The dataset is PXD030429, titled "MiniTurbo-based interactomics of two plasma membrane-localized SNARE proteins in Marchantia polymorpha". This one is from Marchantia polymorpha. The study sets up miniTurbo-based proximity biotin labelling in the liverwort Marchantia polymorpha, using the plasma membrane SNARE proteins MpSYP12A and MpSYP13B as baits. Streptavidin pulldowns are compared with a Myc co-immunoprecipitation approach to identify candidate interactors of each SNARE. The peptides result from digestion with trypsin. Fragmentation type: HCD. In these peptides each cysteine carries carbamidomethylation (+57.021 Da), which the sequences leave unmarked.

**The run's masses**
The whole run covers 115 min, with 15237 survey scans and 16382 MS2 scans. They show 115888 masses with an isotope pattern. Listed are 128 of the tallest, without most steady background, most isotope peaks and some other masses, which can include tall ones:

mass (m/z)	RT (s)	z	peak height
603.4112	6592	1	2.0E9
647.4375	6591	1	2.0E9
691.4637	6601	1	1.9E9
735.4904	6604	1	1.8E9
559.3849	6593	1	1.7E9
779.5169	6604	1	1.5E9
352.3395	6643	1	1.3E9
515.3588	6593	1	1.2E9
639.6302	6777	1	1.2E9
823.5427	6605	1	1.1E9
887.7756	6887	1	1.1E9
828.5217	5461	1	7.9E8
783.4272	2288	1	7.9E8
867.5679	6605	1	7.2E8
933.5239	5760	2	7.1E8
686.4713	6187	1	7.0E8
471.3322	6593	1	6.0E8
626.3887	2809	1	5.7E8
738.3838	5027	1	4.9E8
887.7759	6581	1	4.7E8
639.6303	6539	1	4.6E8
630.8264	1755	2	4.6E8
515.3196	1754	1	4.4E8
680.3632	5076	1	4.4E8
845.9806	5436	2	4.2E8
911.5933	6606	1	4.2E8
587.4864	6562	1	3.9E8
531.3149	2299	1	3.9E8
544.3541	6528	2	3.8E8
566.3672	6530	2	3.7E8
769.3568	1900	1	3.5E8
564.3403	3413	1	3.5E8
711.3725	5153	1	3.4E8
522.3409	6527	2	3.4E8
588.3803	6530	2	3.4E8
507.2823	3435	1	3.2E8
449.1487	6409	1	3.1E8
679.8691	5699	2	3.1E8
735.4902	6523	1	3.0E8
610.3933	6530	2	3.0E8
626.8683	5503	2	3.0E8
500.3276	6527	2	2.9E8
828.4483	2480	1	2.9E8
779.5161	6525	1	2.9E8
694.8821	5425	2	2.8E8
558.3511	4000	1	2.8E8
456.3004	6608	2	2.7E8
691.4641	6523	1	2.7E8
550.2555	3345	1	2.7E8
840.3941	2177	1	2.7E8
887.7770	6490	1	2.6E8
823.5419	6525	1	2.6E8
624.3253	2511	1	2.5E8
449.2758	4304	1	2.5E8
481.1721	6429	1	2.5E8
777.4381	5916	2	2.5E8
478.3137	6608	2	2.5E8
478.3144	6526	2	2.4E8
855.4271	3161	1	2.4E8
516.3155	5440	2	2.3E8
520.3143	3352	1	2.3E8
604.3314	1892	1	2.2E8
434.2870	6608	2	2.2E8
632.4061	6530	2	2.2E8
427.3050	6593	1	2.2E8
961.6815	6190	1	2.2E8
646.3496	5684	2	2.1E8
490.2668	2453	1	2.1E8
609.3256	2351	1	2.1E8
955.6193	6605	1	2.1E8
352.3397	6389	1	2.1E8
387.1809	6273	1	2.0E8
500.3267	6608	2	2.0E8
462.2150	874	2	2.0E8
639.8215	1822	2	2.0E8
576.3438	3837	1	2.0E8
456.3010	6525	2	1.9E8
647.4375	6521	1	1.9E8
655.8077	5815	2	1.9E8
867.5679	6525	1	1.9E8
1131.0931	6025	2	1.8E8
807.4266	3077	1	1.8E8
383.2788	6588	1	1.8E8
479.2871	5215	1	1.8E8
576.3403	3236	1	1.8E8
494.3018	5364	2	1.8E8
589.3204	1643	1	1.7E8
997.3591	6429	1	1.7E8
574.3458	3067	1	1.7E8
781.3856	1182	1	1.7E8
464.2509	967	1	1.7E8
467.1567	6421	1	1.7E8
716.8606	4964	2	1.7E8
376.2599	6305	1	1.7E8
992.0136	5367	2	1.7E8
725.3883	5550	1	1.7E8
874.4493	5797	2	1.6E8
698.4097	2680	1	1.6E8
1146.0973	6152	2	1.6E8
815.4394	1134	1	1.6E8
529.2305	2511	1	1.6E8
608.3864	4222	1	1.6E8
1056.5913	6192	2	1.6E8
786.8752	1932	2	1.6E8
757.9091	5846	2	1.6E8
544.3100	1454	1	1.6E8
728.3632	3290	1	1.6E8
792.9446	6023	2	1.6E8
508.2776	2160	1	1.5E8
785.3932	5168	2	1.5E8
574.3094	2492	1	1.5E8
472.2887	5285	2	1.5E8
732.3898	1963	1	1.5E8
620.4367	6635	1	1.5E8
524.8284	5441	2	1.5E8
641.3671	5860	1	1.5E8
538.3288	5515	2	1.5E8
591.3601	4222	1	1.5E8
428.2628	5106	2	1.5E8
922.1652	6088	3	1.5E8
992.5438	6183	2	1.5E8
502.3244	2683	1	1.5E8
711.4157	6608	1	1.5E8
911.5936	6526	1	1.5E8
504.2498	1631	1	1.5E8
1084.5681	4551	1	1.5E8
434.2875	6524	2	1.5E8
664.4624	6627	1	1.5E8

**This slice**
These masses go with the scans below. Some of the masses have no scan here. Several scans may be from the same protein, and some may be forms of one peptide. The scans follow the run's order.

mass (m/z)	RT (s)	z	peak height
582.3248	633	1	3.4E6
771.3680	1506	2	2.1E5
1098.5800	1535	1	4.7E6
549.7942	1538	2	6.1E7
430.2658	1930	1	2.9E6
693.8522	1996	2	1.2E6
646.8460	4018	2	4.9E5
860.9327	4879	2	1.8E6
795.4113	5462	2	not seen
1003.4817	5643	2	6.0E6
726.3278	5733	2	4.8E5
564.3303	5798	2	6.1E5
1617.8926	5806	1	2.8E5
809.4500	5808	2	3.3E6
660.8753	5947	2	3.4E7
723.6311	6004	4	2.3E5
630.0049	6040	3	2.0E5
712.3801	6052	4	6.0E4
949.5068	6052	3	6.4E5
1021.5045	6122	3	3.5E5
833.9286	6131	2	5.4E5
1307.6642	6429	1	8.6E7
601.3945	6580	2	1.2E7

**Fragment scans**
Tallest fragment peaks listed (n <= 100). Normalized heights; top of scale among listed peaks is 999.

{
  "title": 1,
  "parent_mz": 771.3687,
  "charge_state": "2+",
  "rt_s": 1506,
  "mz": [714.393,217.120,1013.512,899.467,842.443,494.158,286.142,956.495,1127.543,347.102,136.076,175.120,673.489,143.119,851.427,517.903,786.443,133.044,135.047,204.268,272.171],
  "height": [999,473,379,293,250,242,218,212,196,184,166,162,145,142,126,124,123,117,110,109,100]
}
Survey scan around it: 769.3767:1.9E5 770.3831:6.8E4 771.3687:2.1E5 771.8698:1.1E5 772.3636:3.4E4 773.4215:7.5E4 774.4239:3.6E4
Annotated peaks: y1 (175.120), y8 (714.393), y10 (842.443), y11 (899.467), y12 (956.495), y13 (1013.512), y14 (1127.543), b3 (286.142), a2 (143.119)
Call: AVDENGGGGAPAASAAAR, highly likely
Protein: non-specific serine/threonine protein kinase (AXG93_3444s1000, A0A176VZE2)

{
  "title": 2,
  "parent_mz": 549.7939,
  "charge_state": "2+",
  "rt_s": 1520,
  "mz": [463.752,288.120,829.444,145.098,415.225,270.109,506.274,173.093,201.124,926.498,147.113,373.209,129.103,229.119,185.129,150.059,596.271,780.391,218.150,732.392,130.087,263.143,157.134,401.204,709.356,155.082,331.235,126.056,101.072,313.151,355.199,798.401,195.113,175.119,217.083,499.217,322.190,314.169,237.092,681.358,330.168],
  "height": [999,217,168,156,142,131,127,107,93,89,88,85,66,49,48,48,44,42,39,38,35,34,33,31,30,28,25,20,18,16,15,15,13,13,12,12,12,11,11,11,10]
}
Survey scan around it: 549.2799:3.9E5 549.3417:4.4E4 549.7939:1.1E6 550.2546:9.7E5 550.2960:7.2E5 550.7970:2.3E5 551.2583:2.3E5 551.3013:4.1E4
Annotated peaks: y1 (147.113), y2 (218.150), y3 (331.235), y7 (732.392), y8 (829.444), y8++ (415.225), y9 (926.498), y9++ (463.752), b2 (173.093), y1-H2O (129.103), y1-NH3 (130.087), y2-NH3 (201.124), b2-H2O (155.082), a2 (145.098), internal LA-CO (157.134), internal LA (185.129), internal PP (195.113), internal PSNAE (499.217), internal PPSNAE (596.271)
Call: TAPPSNAELAK, almost certain
Protein: Chlorophyll a-b binding protein, chloroplastic (AXG93_3036s1330, A0A176WA68)

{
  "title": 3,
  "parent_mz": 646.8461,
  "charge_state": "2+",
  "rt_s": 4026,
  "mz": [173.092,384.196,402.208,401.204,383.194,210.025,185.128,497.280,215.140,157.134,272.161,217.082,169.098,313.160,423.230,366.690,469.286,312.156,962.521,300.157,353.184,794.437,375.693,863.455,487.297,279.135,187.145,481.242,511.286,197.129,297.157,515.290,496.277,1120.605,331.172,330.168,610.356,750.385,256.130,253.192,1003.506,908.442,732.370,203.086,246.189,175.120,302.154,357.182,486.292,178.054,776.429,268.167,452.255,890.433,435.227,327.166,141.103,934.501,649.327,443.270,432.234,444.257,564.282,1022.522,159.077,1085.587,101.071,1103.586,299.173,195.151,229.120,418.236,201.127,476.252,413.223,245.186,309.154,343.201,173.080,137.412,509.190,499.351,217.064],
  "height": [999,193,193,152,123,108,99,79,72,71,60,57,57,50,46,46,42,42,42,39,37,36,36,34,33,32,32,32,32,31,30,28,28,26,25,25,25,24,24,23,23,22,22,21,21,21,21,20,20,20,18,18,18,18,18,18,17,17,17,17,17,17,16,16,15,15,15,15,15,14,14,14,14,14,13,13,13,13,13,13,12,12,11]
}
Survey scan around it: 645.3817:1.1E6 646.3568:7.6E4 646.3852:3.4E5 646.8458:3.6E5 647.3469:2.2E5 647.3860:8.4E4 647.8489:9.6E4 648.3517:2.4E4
Annotated peaks: y2 (173.092), y3 (272.161), y5 (486.292), b2 (159.077), b3 (256.130), b4 (327.166), b10 (908.442), b12 (1120.605), b4-H2O (309.154), b10-H2O (890.433), b12-NH3 (1103.586), a4 (299.173), internal PAQ (297.157), internal QTI (343.201), internal PAPS (353.184), internal PSPAQ (481.242), internal PAQTI (511.286), internal PAQTIV (610.356), immonium Q (101.071)
Call: SAPAPSPAQTIVPG, almost certain
Protein: Dihydrolipoamide acetyltransferase component of pyruvate dehydrogenase complex (AXG93_2190s1000, A0A176WGC8)

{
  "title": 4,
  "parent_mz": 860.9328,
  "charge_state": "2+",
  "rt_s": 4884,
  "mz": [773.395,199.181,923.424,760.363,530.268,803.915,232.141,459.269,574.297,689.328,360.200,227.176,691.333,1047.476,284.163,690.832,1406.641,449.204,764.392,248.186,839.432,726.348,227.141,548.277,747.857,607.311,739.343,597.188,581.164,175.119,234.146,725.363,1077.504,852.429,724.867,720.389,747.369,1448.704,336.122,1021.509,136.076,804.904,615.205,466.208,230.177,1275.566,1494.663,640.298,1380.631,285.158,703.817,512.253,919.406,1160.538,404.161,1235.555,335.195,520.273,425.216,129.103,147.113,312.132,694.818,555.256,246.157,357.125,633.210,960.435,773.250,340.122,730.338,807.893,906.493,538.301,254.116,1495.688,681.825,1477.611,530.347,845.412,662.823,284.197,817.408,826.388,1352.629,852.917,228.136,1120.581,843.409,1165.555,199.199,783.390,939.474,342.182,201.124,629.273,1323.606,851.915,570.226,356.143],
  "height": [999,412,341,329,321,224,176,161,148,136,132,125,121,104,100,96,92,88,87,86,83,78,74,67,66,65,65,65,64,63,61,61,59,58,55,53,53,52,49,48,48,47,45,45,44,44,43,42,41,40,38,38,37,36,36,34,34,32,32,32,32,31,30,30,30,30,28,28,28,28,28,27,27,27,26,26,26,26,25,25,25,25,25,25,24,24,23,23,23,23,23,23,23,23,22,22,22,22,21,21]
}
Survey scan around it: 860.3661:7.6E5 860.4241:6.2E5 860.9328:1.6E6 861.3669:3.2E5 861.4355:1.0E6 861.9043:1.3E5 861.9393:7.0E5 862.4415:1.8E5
Annotated peaks: y1 (147.113), y2 (234.146), y3 (335.195), y5 (520.273), y6 (607.311), y7 (720.389), y9 (906.493), y10 (1021.509), y11 (1120.581), y15 (1448.704), y15++ (724.867), y16++ (773.395), y1-H2O (129.103), y16-H2O++ (764.392), y17-H2O++ (807.893), b3-H2O (254.116), parent-NH3++ (851.915), y15++ M+1 (725.363)
Call: SSPPSGSVDSVLSGQTSK selected as M+1, highly likely
Protein: GBF-interacting protein 1 N-terminal domain-containing protein (AXG93_3415s1270, A0A176WEL4)

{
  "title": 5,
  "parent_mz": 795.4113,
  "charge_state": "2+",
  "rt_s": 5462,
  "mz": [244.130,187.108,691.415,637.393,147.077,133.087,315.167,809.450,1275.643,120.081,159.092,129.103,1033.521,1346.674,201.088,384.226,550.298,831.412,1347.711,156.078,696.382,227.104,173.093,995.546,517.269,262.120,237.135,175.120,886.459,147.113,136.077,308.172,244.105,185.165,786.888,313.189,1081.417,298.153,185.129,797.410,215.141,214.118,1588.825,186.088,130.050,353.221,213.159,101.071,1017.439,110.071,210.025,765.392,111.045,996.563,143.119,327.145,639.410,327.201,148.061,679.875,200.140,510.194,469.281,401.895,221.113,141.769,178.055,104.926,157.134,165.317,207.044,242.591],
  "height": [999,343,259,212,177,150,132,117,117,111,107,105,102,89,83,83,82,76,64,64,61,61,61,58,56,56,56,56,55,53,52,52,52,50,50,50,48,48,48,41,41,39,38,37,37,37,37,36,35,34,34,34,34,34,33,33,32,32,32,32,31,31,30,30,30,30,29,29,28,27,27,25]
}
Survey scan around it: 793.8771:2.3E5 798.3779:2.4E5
Annotated peaks: no ion series assigned
Call: no peptide assigned

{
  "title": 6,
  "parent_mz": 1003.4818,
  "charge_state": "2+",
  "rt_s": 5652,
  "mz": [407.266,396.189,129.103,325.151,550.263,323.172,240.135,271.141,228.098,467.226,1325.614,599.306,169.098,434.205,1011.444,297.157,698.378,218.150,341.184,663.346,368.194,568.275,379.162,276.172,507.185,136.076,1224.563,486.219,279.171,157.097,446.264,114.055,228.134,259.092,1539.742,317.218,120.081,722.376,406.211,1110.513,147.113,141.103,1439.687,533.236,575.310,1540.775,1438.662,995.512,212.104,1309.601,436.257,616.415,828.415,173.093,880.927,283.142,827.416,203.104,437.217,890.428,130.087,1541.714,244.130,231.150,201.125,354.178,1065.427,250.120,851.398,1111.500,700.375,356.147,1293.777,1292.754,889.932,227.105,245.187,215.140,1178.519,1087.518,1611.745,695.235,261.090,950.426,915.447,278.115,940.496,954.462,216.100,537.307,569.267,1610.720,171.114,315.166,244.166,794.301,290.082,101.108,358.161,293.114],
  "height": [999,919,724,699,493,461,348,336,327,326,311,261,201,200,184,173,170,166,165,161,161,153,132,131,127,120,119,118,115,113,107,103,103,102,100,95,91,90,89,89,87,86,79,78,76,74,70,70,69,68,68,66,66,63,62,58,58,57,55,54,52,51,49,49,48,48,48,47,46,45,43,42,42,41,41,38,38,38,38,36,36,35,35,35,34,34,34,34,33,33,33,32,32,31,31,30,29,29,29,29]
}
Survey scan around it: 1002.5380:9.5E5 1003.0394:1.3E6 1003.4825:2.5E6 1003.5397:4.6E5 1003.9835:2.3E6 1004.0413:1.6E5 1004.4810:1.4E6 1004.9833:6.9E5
Annotated peaks: y1 (147.113), y2 (218.150), y3 (317.218), y4 (446.264), y5 (575.310), y6 (722.376), y8 (1011.444), y9 (1110.513), y10 (1224.563), y11 (1325.614), y13 (1539.742), y16++ (889.932), b1 (114.055), b2 (228.098), b3 (325.151), b4 (396.189), b5 (467.226), b6 (568.275), b10 (995.512), y1-H2O (129.103), y1-NH3 (130.087), y2-NH3 (201.125), y16-H2O++ (880.927), b4-NH3 (379.162), b6-H2O (550.263), b7-H2O (663.346), a3 (297.157), a4 (368.194), internal PA-CO (141.103), internal PA (169.098), internal VA (171.114), internal AT (173.093), internal NP (212.104), internal TI (215.140), internal TN (216.100), internal PAA (240.135), internal AAT (244.130), internal EE (259.092), internal NPA (283.142), internal CE (290.082), internal TNV (315.166), internal PAAT (341.184), internal NPAA (354.178), internal EEV (358.161), immonium K (101.108), immonium F (120.081), y16++ M+1 (890.428)
Call: [Acetyl]-ANPAATITNVCEFEEVAK, almost certain
Protein: (S)-2-hydroxy-acid oxidase (Mp_1g01210, A0AAF6AK88)

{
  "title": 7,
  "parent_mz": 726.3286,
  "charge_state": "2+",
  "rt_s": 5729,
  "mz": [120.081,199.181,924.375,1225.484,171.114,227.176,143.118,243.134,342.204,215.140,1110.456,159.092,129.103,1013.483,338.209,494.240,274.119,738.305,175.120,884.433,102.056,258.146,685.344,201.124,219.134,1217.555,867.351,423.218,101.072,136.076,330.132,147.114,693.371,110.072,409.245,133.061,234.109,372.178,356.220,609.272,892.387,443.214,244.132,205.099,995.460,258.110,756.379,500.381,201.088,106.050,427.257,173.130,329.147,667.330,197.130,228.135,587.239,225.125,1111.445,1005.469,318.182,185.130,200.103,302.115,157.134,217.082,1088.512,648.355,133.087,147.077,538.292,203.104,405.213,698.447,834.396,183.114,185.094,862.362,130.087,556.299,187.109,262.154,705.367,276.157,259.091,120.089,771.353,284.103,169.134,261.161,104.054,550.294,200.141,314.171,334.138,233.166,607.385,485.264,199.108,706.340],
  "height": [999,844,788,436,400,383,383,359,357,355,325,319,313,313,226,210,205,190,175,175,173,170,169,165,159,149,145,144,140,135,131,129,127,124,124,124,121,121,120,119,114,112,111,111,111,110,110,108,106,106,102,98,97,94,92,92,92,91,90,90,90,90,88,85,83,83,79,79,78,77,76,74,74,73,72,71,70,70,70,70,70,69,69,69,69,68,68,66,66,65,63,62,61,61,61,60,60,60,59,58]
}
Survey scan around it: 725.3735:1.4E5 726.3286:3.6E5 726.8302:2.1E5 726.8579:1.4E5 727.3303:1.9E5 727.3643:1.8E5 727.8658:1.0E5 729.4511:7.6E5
Annotated peaks: y1 (175.120), y2 (262.154), y4 (494.240), y5 (609.272), y6 (738.305), y7 (867.351), y8 (924.375), y9 (1110.456), y10 (1225.484), b2 (227.176), b3 (342.204), a2 (199.181), immonium E (102.056), immonium M (104.054), immonium W (159.092)
Call: LLDWGEEDTMSR, almost certain
Protein: non-specific serine/threonine protein kinase (AXG93_3444s1000, A0A176VZE2)

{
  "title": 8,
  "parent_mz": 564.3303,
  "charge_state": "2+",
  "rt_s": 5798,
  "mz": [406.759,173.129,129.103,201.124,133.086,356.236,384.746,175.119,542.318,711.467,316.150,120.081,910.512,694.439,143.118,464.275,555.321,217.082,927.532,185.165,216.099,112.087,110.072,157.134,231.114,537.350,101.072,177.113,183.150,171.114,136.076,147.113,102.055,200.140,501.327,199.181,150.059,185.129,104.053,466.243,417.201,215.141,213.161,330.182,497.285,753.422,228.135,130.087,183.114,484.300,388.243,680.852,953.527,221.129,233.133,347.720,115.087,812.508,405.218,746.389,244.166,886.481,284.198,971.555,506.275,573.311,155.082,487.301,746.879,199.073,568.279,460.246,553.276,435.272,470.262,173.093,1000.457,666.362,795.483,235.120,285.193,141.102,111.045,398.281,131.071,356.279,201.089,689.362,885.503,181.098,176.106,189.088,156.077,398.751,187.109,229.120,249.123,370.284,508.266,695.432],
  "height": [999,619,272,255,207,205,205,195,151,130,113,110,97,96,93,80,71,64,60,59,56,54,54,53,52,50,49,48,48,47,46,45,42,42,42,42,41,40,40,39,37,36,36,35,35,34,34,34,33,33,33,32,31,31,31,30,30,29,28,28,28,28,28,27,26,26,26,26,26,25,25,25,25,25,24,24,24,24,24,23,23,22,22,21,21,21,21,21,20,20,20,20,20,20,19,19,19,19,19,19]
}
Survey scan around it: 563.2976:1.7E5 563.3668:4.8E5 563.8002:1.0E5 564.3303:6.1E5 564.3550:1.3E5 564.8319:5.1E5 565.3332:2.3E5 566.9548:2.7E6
Annotated peaks: y1 (175.119), y3 (388.243), y4 (501.327), y6 (711.467), y6++ (356.236), y7 (812.508), y7++ (406.759), y8 (927.532), y8++ (464.275), b2 (201.124), b3 (316.150), b4 (417.201), y4-NH3 (484.300), y6-NH3 (694.439), y6-NH3++ (347.720), y7-NH3 (795.483), y8-NH3 (910.512), b2-H2O (183.114), a2 (173.129), parent-H2O++ (555.321), internal LG-CO (143.118), internal LG (171.114), internal DT-CO (189.088), internal DT-H2O (199.073), internal DT (217.082), internal ILG (284.198), internal PILGR (537.350), immonium R-NH3 (112.087)
Call: TVDTPILGRR, almost certain
Protein: (S)-2-hydroxy-acid oxidase (Mp_1g01210, A0AAF6AK88)

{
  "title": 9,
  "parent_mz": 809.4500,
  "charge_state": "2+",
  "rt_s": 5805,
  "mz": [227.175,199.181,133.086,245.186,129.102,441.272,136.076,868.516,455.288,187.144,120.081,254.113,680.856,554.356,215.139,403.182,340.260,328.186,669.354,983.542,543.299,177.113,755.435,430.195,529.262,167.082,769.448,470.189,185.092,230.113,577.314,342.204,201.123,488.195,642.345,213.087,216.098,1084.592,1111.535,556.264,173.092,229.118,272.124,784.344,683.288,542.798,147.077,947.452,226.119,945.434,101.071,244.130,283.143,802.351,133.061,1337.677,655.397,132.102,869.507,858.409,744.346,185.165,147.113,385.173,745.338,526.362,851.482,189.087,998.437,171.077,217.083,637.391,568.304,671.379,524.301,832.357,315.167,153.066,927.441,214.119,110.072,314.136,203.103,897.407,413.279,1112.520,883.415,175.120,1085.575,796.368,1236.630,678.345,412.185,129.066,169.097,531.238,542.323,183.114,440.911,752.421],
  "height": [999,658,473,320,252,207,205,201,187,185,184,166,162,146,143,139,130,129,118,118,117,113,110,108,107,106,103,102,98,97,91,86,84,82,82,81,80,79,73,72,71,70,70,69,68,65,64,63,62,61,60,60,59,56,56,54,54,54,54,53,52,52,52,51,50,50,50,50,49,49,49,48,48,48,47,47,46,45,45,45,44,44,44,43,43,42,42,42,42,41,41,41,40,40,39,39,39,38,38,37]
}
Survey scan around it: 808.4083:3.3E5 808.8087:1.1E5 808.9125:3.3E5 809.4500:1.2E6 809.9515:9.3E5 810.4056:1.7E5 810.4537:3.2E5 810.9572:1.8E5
Annotated peaks: y1 (132.102), y2 (245.186), b2 (227.175), b3 (340.260), b4 (455.288), b5 (554.356), b6 (655.397), b7 (769.448), b8 (868.516), b9 (983.542), b10 (1084.592), b6-H2O (637.391), b7-NH3 (752.421), b8-NH3 (851.482), a2 (199.181), a5 (526.362), internal VTN (315.167), internal IDV (328.186), internal LID (342.204), internal VDTS (403.182), internal DVTN (430.195), internal LIDV (441.272)
Call: ILIDVTNVDTSTTIL, almost certain
Protein: (S)-2-hydroxy-acid oxidase (Mp_1g01210, A0AAF6AK88)

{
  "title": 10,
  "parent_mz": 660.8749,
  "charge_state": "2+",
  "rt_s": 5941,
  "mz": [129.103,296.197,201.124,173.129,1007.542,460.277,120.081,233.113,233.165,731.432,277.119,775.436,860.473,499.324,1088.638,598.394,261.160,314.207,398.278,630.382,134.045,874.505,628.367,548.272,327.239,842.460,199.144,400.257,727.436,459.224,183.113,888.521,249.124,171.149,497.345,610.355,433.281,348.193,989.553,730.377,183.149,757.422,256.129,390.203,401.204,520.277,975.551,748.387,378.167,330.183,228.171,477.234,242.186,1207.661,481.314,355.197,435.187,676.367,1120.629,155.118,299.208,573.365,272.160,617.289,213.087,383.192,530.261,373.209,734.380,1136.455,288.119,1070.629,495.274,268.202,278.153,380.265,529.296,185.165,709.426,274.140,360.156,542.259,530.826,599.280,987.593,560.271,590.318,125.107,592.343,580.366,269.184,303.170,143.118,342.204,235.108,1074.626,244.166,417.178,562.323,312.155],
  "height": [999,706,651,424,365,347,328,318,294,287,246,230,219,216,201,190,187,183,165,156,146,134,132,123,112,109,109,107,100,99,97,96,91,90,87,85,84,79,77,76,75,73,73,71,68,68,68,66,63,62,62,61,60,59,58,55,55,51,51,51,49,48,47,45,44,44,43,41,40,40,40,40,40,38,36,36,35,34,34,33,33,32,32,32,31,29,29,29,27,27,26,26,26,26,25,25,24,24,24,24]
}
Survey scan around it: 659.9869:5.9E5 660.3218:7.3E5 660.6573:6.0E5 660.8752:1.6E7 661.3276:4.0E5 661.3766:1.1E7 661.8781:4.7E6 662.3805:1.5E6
Annotated peaks: no ion series assigned
Call: unidentified

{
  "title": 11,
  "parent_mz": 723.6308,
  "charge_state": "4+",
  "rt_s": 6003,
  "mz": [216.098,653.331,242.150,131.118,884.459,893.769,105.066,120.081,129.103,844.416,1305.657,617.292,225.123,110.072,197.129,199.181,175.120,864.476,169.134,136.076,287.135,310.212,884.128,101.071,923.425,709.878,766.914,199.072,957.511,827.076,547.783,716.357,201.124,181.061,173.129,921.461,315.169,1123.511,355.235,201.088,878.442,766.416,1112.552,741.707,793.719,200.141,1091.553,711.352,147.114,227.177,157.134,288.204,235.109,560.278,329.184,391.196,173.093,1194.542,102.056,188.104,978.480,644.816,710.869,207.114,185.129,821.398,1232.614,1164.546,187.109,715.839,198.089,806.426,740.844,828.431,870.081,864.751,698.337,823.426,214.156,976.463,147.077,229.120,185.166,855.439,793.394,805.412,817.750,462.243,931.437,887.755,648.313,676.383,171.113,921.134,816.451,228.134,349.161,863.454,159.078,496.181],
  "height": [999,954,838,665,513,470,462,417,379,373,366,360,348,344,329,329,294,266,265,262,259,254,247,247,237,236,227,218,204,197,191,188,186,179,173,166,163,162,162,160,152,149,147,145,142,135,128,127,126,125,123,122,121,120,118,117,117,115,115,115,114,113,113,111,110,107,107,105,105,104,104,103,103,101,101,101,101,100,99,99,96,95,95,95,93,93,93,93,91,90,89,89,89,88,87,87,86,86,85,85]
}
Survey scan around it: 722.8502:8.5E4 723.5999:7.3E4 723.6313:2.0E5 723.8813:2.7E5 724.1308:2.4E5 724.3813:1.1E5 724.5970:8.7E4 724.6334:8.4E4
Annotated peaks: y1 (175.120), y3 (391.196), y5 (617.292), y6 (716.357), y7 (844.416), y8 (957.511), y9++ (547.783), y11 (1305.657), y11++ (653.331), y12++ (709.878), y13++ (766.416), y15++ (864.476), y19+++ (741.707), y23+++ (884.128), b2 (242.150), b3 (329.184), b8 (921.461), b10 (1164.546), b23+++ (863.454), y2-NH3 (287.135), y6-H2O (698.337), y11-NH3++ (644.816), b2-NH3 (225.123), a2 (214.156), internal PVI (310.212), internal SLN (315.169), internal PNH (349.161), internal IPNH (462.243), internal HDDQ (496.181), immonium Q (101.071), immonium E (102.056), immonium H (110.072), y13++ M+1 (766.914), y23+++ M+1 (884.459)
Call: LQSLNIHDDQPVIIPNHLQVPESER, almost certain
Protein: GBF-interacting protein 1 N-terminal domain-containing protein (AXG93_3415s1270, A0A176WEL4)

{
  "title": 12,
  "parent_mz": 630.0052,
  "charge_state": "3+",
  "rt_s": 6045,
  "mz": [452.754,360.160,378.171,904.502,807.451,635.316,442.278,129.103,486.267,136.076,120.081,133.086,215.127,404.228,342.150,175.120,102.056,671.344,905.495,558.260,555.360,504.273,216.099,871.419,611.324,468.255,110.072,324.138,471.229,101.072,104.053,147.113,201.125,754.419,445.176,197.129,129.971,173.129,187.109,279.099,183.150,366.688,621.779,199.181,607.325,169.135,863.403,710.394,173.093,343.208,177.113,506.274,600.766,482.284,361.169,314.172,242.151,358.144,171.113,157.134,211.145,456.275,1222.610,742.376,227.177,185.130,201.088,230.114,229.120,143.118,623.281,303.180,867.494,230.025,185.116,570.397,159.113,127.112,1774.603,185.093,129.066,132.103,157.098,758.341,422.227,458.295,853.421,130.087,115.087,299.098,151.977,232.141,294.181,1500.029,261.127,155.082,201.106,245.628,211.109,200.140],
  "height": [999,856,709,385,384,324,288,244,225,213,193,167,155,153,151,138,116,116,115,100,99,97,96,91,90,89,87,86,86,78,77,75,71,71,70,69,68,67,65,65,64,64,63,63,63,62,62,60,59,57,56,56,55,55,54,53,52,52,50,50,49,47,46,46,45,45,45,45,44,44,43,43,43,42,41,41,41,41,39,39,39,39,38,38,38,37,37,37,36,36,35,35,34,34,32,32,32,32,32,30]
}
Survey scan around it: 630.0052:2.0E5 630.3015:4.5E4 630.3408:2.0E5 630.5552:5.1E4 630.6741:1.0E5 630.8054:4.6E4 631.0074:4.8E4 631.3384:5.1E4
Annotated peaks: y1 (175.120), y4 (482.284), y5 (611.324), y6 (710.394), y7 (807.451), y7++ (404.228), y8 (904.502), y8++ (452.754), b2 (185.093), b4 (445.176), b5 (558.260), b6 (671.344), b7 (742.376), b8 (871.419), b8-H2O (853.421), a2 (157.098), internal PPV (294.181), internal IAE (314.172), internal PME (358.144), internal PMEL (471.229), immonium E (102.056), immonium M (104.053), immonium H (110.072)
Call: SPMELIAEIPPVEVHAR, almost certain
Protein: Zinc finger CHCC-type domain-containing protein (AXG93_1440s1030, A0A176W1W7)

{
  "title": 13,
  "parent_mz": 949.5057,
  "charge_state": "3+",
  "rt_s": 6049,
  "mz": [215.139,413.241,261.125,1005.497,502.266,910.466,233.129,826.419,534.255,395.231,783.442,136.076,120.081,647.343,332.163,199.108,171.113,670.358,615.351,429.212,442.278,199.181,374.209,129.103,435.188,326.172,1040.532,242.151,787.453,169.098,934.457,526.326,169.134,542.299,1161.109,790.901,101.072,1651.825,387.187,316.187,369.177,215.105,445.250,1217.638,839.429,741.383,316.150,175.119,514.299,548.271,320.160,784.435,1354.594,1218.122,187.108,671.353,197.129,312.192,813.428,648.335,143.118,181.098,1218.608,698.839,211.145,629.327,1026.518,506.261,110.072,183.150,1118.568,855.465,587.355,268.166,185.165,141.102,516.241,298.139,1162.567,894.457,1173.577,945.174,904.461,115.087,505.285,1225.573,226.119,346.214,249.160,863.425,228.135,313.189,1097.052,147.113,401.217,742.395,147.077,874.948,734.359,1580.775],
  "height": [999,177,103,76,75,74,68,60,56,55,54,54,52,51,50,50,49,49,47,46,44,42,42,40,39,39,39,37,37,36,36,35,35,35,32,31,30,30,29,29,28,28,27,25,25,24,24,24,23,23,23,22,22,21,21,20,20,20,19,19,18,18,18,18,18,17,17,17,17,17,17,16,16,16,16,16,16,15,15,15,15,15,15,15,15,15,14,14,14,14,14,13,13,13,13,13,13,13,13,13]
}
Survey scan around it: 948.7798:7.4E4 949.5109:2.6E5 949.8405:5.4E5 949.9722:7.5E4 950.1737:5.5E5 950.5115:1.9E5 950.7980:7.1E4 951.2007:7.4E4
Annotated peaks: y2 (215.139), y3 (316.187), y4 (413.241), y5 (526.326), b2 (215.105), b3 (316.150), b4 (387.187), b5 (534.255), b6 (647.343), b9++ (505.285), b12++ (698.839), b14 (1580.775), b14++ (790.901), b15 (1651.825), b15++ (826.419), b16++ (874.948), b17++ (910.466), b19++ (1040.532), b20++ (1097.052), b21++ (1161.109), b22++ (1217.638), y2-H2O (197.129), y4-H2O (395.231), b3-H2O (298.139), b4-H2O (369.177), b5-H2O (516.241), b6-H2O (629.327), b8-NH3 (855.465), a2 (187.108), a5 (506.261), internal AP-CO (141.102), internal AP (169.098), internal PT-CO (171.113), internal PT-H2O (181.098), internal IP-CO (183.150), internal PT (199.108), internal IP (211.145), internal PY-CO (233.129), internal IQ (242.151), internal PY (261.125), internal LPT (312.192), internal TAF (320.160), internal APY (332.163), internal PYI (374.209), internal PAPY (429.212), internal DTAF (435.188), internal PYIQ (502.266), internal PAPYI (542.299), internal PYIQL (615.351), internal PAPYIQ (670.358), immonium Q (101.072), immonium H (110.072), immonium F (120.081), immonium Y (136.076)
Call: VDTAFIPKHEEELAAPAPYIQLPTPV, almost certain
Protein: Biotin carboxylase (AXG93_669s1170, A0A176W9Z8)

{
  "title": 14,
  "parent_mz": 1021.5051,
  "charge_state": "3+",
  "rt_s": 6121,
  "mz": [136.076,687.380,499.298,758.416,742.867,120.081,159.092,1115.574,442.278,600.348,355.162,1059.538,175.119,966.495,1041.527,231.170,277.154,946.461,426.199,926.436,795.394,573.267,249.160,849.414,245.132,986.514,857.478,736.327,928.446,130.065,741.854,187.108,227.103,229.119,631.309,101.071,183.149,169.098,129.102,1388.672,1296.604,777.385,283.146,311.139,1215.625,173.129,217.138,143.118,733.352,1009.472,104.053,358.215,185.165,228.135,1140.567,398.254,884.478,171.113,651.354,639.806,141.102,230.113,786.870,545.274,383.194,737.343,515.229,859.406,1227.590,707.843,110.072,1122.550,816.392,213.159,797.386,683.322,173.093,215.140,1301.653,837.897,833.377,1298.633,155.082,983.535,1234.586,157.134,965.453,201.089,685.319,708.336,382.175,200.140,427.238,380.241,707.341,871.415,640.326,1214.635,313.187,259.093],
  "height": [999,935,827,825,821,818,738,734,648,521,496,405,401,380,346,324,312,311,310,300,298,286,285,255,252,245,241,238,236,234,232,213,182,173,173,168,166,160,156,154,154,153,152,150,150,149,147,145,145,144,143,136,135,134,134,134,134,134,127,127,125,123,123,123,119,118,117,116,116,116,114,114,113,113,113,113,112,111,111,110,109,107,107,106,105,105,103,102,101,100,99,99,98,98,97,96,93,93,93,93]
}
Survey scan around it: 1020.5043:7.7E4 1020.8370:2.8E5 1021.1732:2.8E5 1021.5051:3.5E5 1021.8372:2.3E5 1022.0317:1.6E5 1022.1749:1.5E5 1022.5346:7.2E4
Annotated peaks: y1 (175.119), y4 (442.278), y5 (499.298), y6 (600.348), y7 (687.380), y8 (758.416), y9 (857.478), y10 (986.514), y11 (1115.574), y12 (1214.635), y13 (1301.653), b2 (171.113), b8 (795.394), b9 (926.436), b11 (1140.567), b12 (1227.590), y21-NH3++ (1059.538), b8-H2O (777.385), b10-H2O (1009.472), b11-H2O (1122.550), b13-H2O (1296.604), b14-H2O++ (741.854), b17-H2O++ (871.415), a2 (143.118), immonium M (104.053), immonium H (110.072), immonium W (159.092)
Call: AVASHDTIMTLSSWATSSVEEVASTGPGIR selected as M+2, almost certain
Protein: (S)-2-hydroxy-acid oxidase (Mp_1g01210, A0AAF6AK88)

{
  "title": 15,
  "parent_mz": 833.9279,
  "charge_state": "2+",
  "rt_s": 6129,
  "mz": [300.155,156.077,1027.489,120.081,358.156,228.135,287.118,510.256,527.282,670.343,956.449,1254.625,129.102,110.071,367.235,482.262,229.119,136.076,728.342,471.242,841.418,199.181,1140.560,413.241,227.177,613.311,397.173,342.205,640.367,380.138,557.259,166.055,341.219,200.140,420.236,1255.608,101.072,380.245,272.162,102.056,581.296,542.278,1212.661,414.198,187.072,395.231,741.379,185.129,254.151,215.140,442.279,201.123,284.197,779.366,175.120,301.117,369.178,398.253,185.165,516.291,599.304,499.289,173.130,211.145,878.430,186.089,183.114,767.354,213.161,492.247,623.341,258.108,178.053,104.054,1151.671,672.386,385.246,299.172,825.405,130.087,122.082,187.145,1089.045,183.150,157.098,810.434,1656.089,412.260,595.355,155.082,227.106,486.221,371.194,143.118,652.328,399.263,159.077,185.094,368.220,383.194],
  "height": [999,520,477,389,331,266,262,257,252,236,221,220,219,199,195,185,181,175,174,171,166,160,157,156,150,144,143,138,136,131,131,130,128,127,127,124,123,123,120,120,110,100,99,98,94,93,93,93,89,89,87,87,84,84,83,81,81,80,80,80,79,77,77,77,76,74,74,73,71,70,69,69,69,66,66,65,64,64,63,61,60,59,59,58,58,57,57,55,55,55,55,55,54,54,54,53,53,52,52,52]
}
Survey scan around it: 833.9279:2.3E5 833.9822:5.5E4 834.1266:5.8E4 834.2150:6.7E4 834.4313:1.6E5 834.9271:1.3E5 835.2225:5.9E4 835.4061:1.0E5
Annotated peaks: y1 (156.077), y2 (287.118), y3 (358.156), y4 (471.242), y5 (542.278), y6 (613.311), y7 (728.342), y8 (841.418), y9 (956.449), y10 (1027.489), y11 (1140.560), y12 (1254.625), b2 (187.072), b3 (300.155), b4 (413.241), b5 (527.282), b6 (640.367), b4-H2O (395.231), b5-NH3 (510.256), b6-NH3 (623.341), a2 (159.077), a3 (272.162), a4 (385.246), a5 (499.289), parent-NH3++ (825.405), internal LA (185.129), internal LL-CO (199.181), internal LN-CO (200.140), internal DL-CO (201.123), internal LL (227.177), internal LN (228.135), internal DL (229.119), internal DAA (258.108), internal NLA (299.172), internal LLN (341.219), internal DLL (342.205), internal LDAA (371.194), internal NLAD (414.198), immonium M (104.054), immonium H (110.071)
Call: ADLLNLADLDAALAMH, almost certain
Protein: non-specific serine/threonine protein kinase (AXG93_3444s1000, A0A176VZE2)

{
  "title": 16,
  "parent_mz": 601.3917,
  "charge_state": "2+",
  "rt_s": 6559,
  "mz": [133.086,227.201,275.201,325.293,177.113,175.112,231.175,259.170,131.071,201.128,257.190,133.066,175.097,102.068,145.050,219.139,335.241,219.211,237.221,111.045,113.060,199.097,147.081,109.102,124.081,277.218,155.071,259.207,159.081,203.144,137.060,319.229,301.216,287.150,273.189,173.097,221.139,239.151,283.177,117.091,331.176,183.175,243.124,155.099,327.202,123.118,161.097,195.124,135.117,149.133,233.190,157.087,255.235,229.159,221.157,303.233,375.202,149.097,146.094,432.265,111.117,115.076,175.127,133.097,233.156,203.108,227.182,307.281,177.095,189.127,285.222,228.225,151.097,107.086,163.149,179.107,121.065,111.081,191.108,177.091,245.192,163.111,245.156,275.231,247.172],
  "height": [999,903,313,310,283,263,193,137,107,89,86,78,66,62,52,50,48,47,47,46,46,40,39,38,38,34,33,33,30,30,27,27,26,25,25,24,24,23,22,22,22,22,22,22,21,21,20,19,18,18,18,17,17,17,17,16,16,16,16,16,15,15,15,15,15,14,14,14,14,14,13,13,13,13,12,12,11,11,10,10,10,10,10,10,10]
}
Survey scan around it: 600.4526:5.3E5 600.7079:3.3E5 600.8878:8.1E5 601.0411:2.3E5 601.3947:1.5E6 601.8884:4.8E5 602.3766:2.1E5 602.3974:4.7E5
Annotated peaks: no ion series assigned
Call: no confident match

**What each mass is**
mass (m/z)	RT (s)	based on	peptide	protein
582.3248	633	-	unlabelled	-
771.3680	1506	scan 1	AVDENGGGGAPAASAAAR	non-specific serine/threonine protein kinase (A0A176VZE2)
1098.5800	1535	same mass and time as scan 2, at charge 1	TAPPSNAELAK	Chlorophyll a-b binding protein, chloroplastic (A0A176WA68)
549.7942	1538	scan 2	TAPPSNAELAK	Chlorophyll a-b binding protein, chloroplastic (A0A176WA68)
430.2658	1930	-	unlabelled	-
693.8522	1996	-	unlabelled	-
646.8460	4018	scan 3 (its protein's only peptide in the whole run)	SAPAPSPAQTIVPG	Dihydrolipoamide acetyltransferase component of pyruvate dehydrogenase complex (A0A176WGC8) (rests on one peptide)
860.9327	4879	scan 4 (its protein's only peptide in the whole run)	SSPPSGSVDSVLSGQTSK selected as M+1	GBF-interacting protein 1 N-terminal domain-containing protein (A0A176WEL4) (rests on one peptide)
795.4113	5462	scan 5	unlabelled	-
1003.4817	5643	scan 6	[Acetyl]-ANPAATITNVCEFEEVAK	(S)-2-hydroxy-acid oxidase (A0AAF6AK88)
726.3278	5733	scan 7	LLDWGEEDTMSR	non-specific serine/threonine protein kinase (A0A176VZE2)
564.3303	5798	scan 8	TVDTPILGRR	(S)-2-hydroxy-acid oxidase (A0AAF6AK88)
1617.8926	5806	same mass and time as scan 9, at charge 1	ILIDVTNVDTSTTIL	(S)-2-hydroxy-acid oxidase (A0AAF6AK88)
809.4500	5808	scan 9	ILIDVTNVDTSTTIL	(S)-2-hydroxy-acid oxidase (A0AAF6AK88)
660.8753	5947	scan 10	unlabelled	-
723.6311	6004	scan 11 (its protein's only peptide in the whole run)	LQSLNIHDDQPVIIPNHLQVPESER	GBF-interacting protein 1 N-terminal domain-containing protein (A0A176WEL4) (rests on one peptide)
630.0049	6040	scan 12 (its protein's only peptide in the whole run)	SPMELIAEIPPVEVHAR	Zinc finger CHCC-type domain-containing protein (A0A176W1W7) (rests on one peptide)
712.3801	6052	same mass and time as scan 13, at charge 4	VDTAFIPKHEEELAAPAPYIQLPTPV	Biotin carboxylase (A0A176W9Z8)
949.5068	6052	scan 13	VDTAFIPKHEEELAAPAPYIQLPTPV	Biotin carboxylase (A0A176W9Z8)
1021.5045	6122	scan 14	AVASHDTIMTLSSWATSSVEEVASTGPGIR selected as M+2	(S)-2-hydroxy-acid oxidase (A0AAF6AK88)
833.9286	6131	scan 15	ADLLNLADLDAALAMH	non-specific serine/threonine protein kinase (A0A176VZE2)
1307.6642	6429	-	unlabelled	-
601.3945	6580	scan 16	unlabelled	-

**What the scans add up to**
- Scans 1, 7 and 15: 3 peptides of non-specific serine/threonine protein kinase (AXG93_3444s1000, A0A176VZE2). These scans cover residues 197-214, 251-266 and 319-330 of its 599 residues.
- Scans 4 and 11: 2 peptides of GBF-interacting protein 1 N-terminal domain-containing protein (AXG93_3415s1270, A0A176WEL4). These scans cover residues 453-495 of its 975 residues.
- Scans 6, 8, 9 and 14: 4 peptides of (S)-2-hydroxy-acid oxidase (Mp_1g01210, A0AAF6AK88). These scans cover residues 2-19, 56-70, 100-129 and 160-169 of its 378 residues.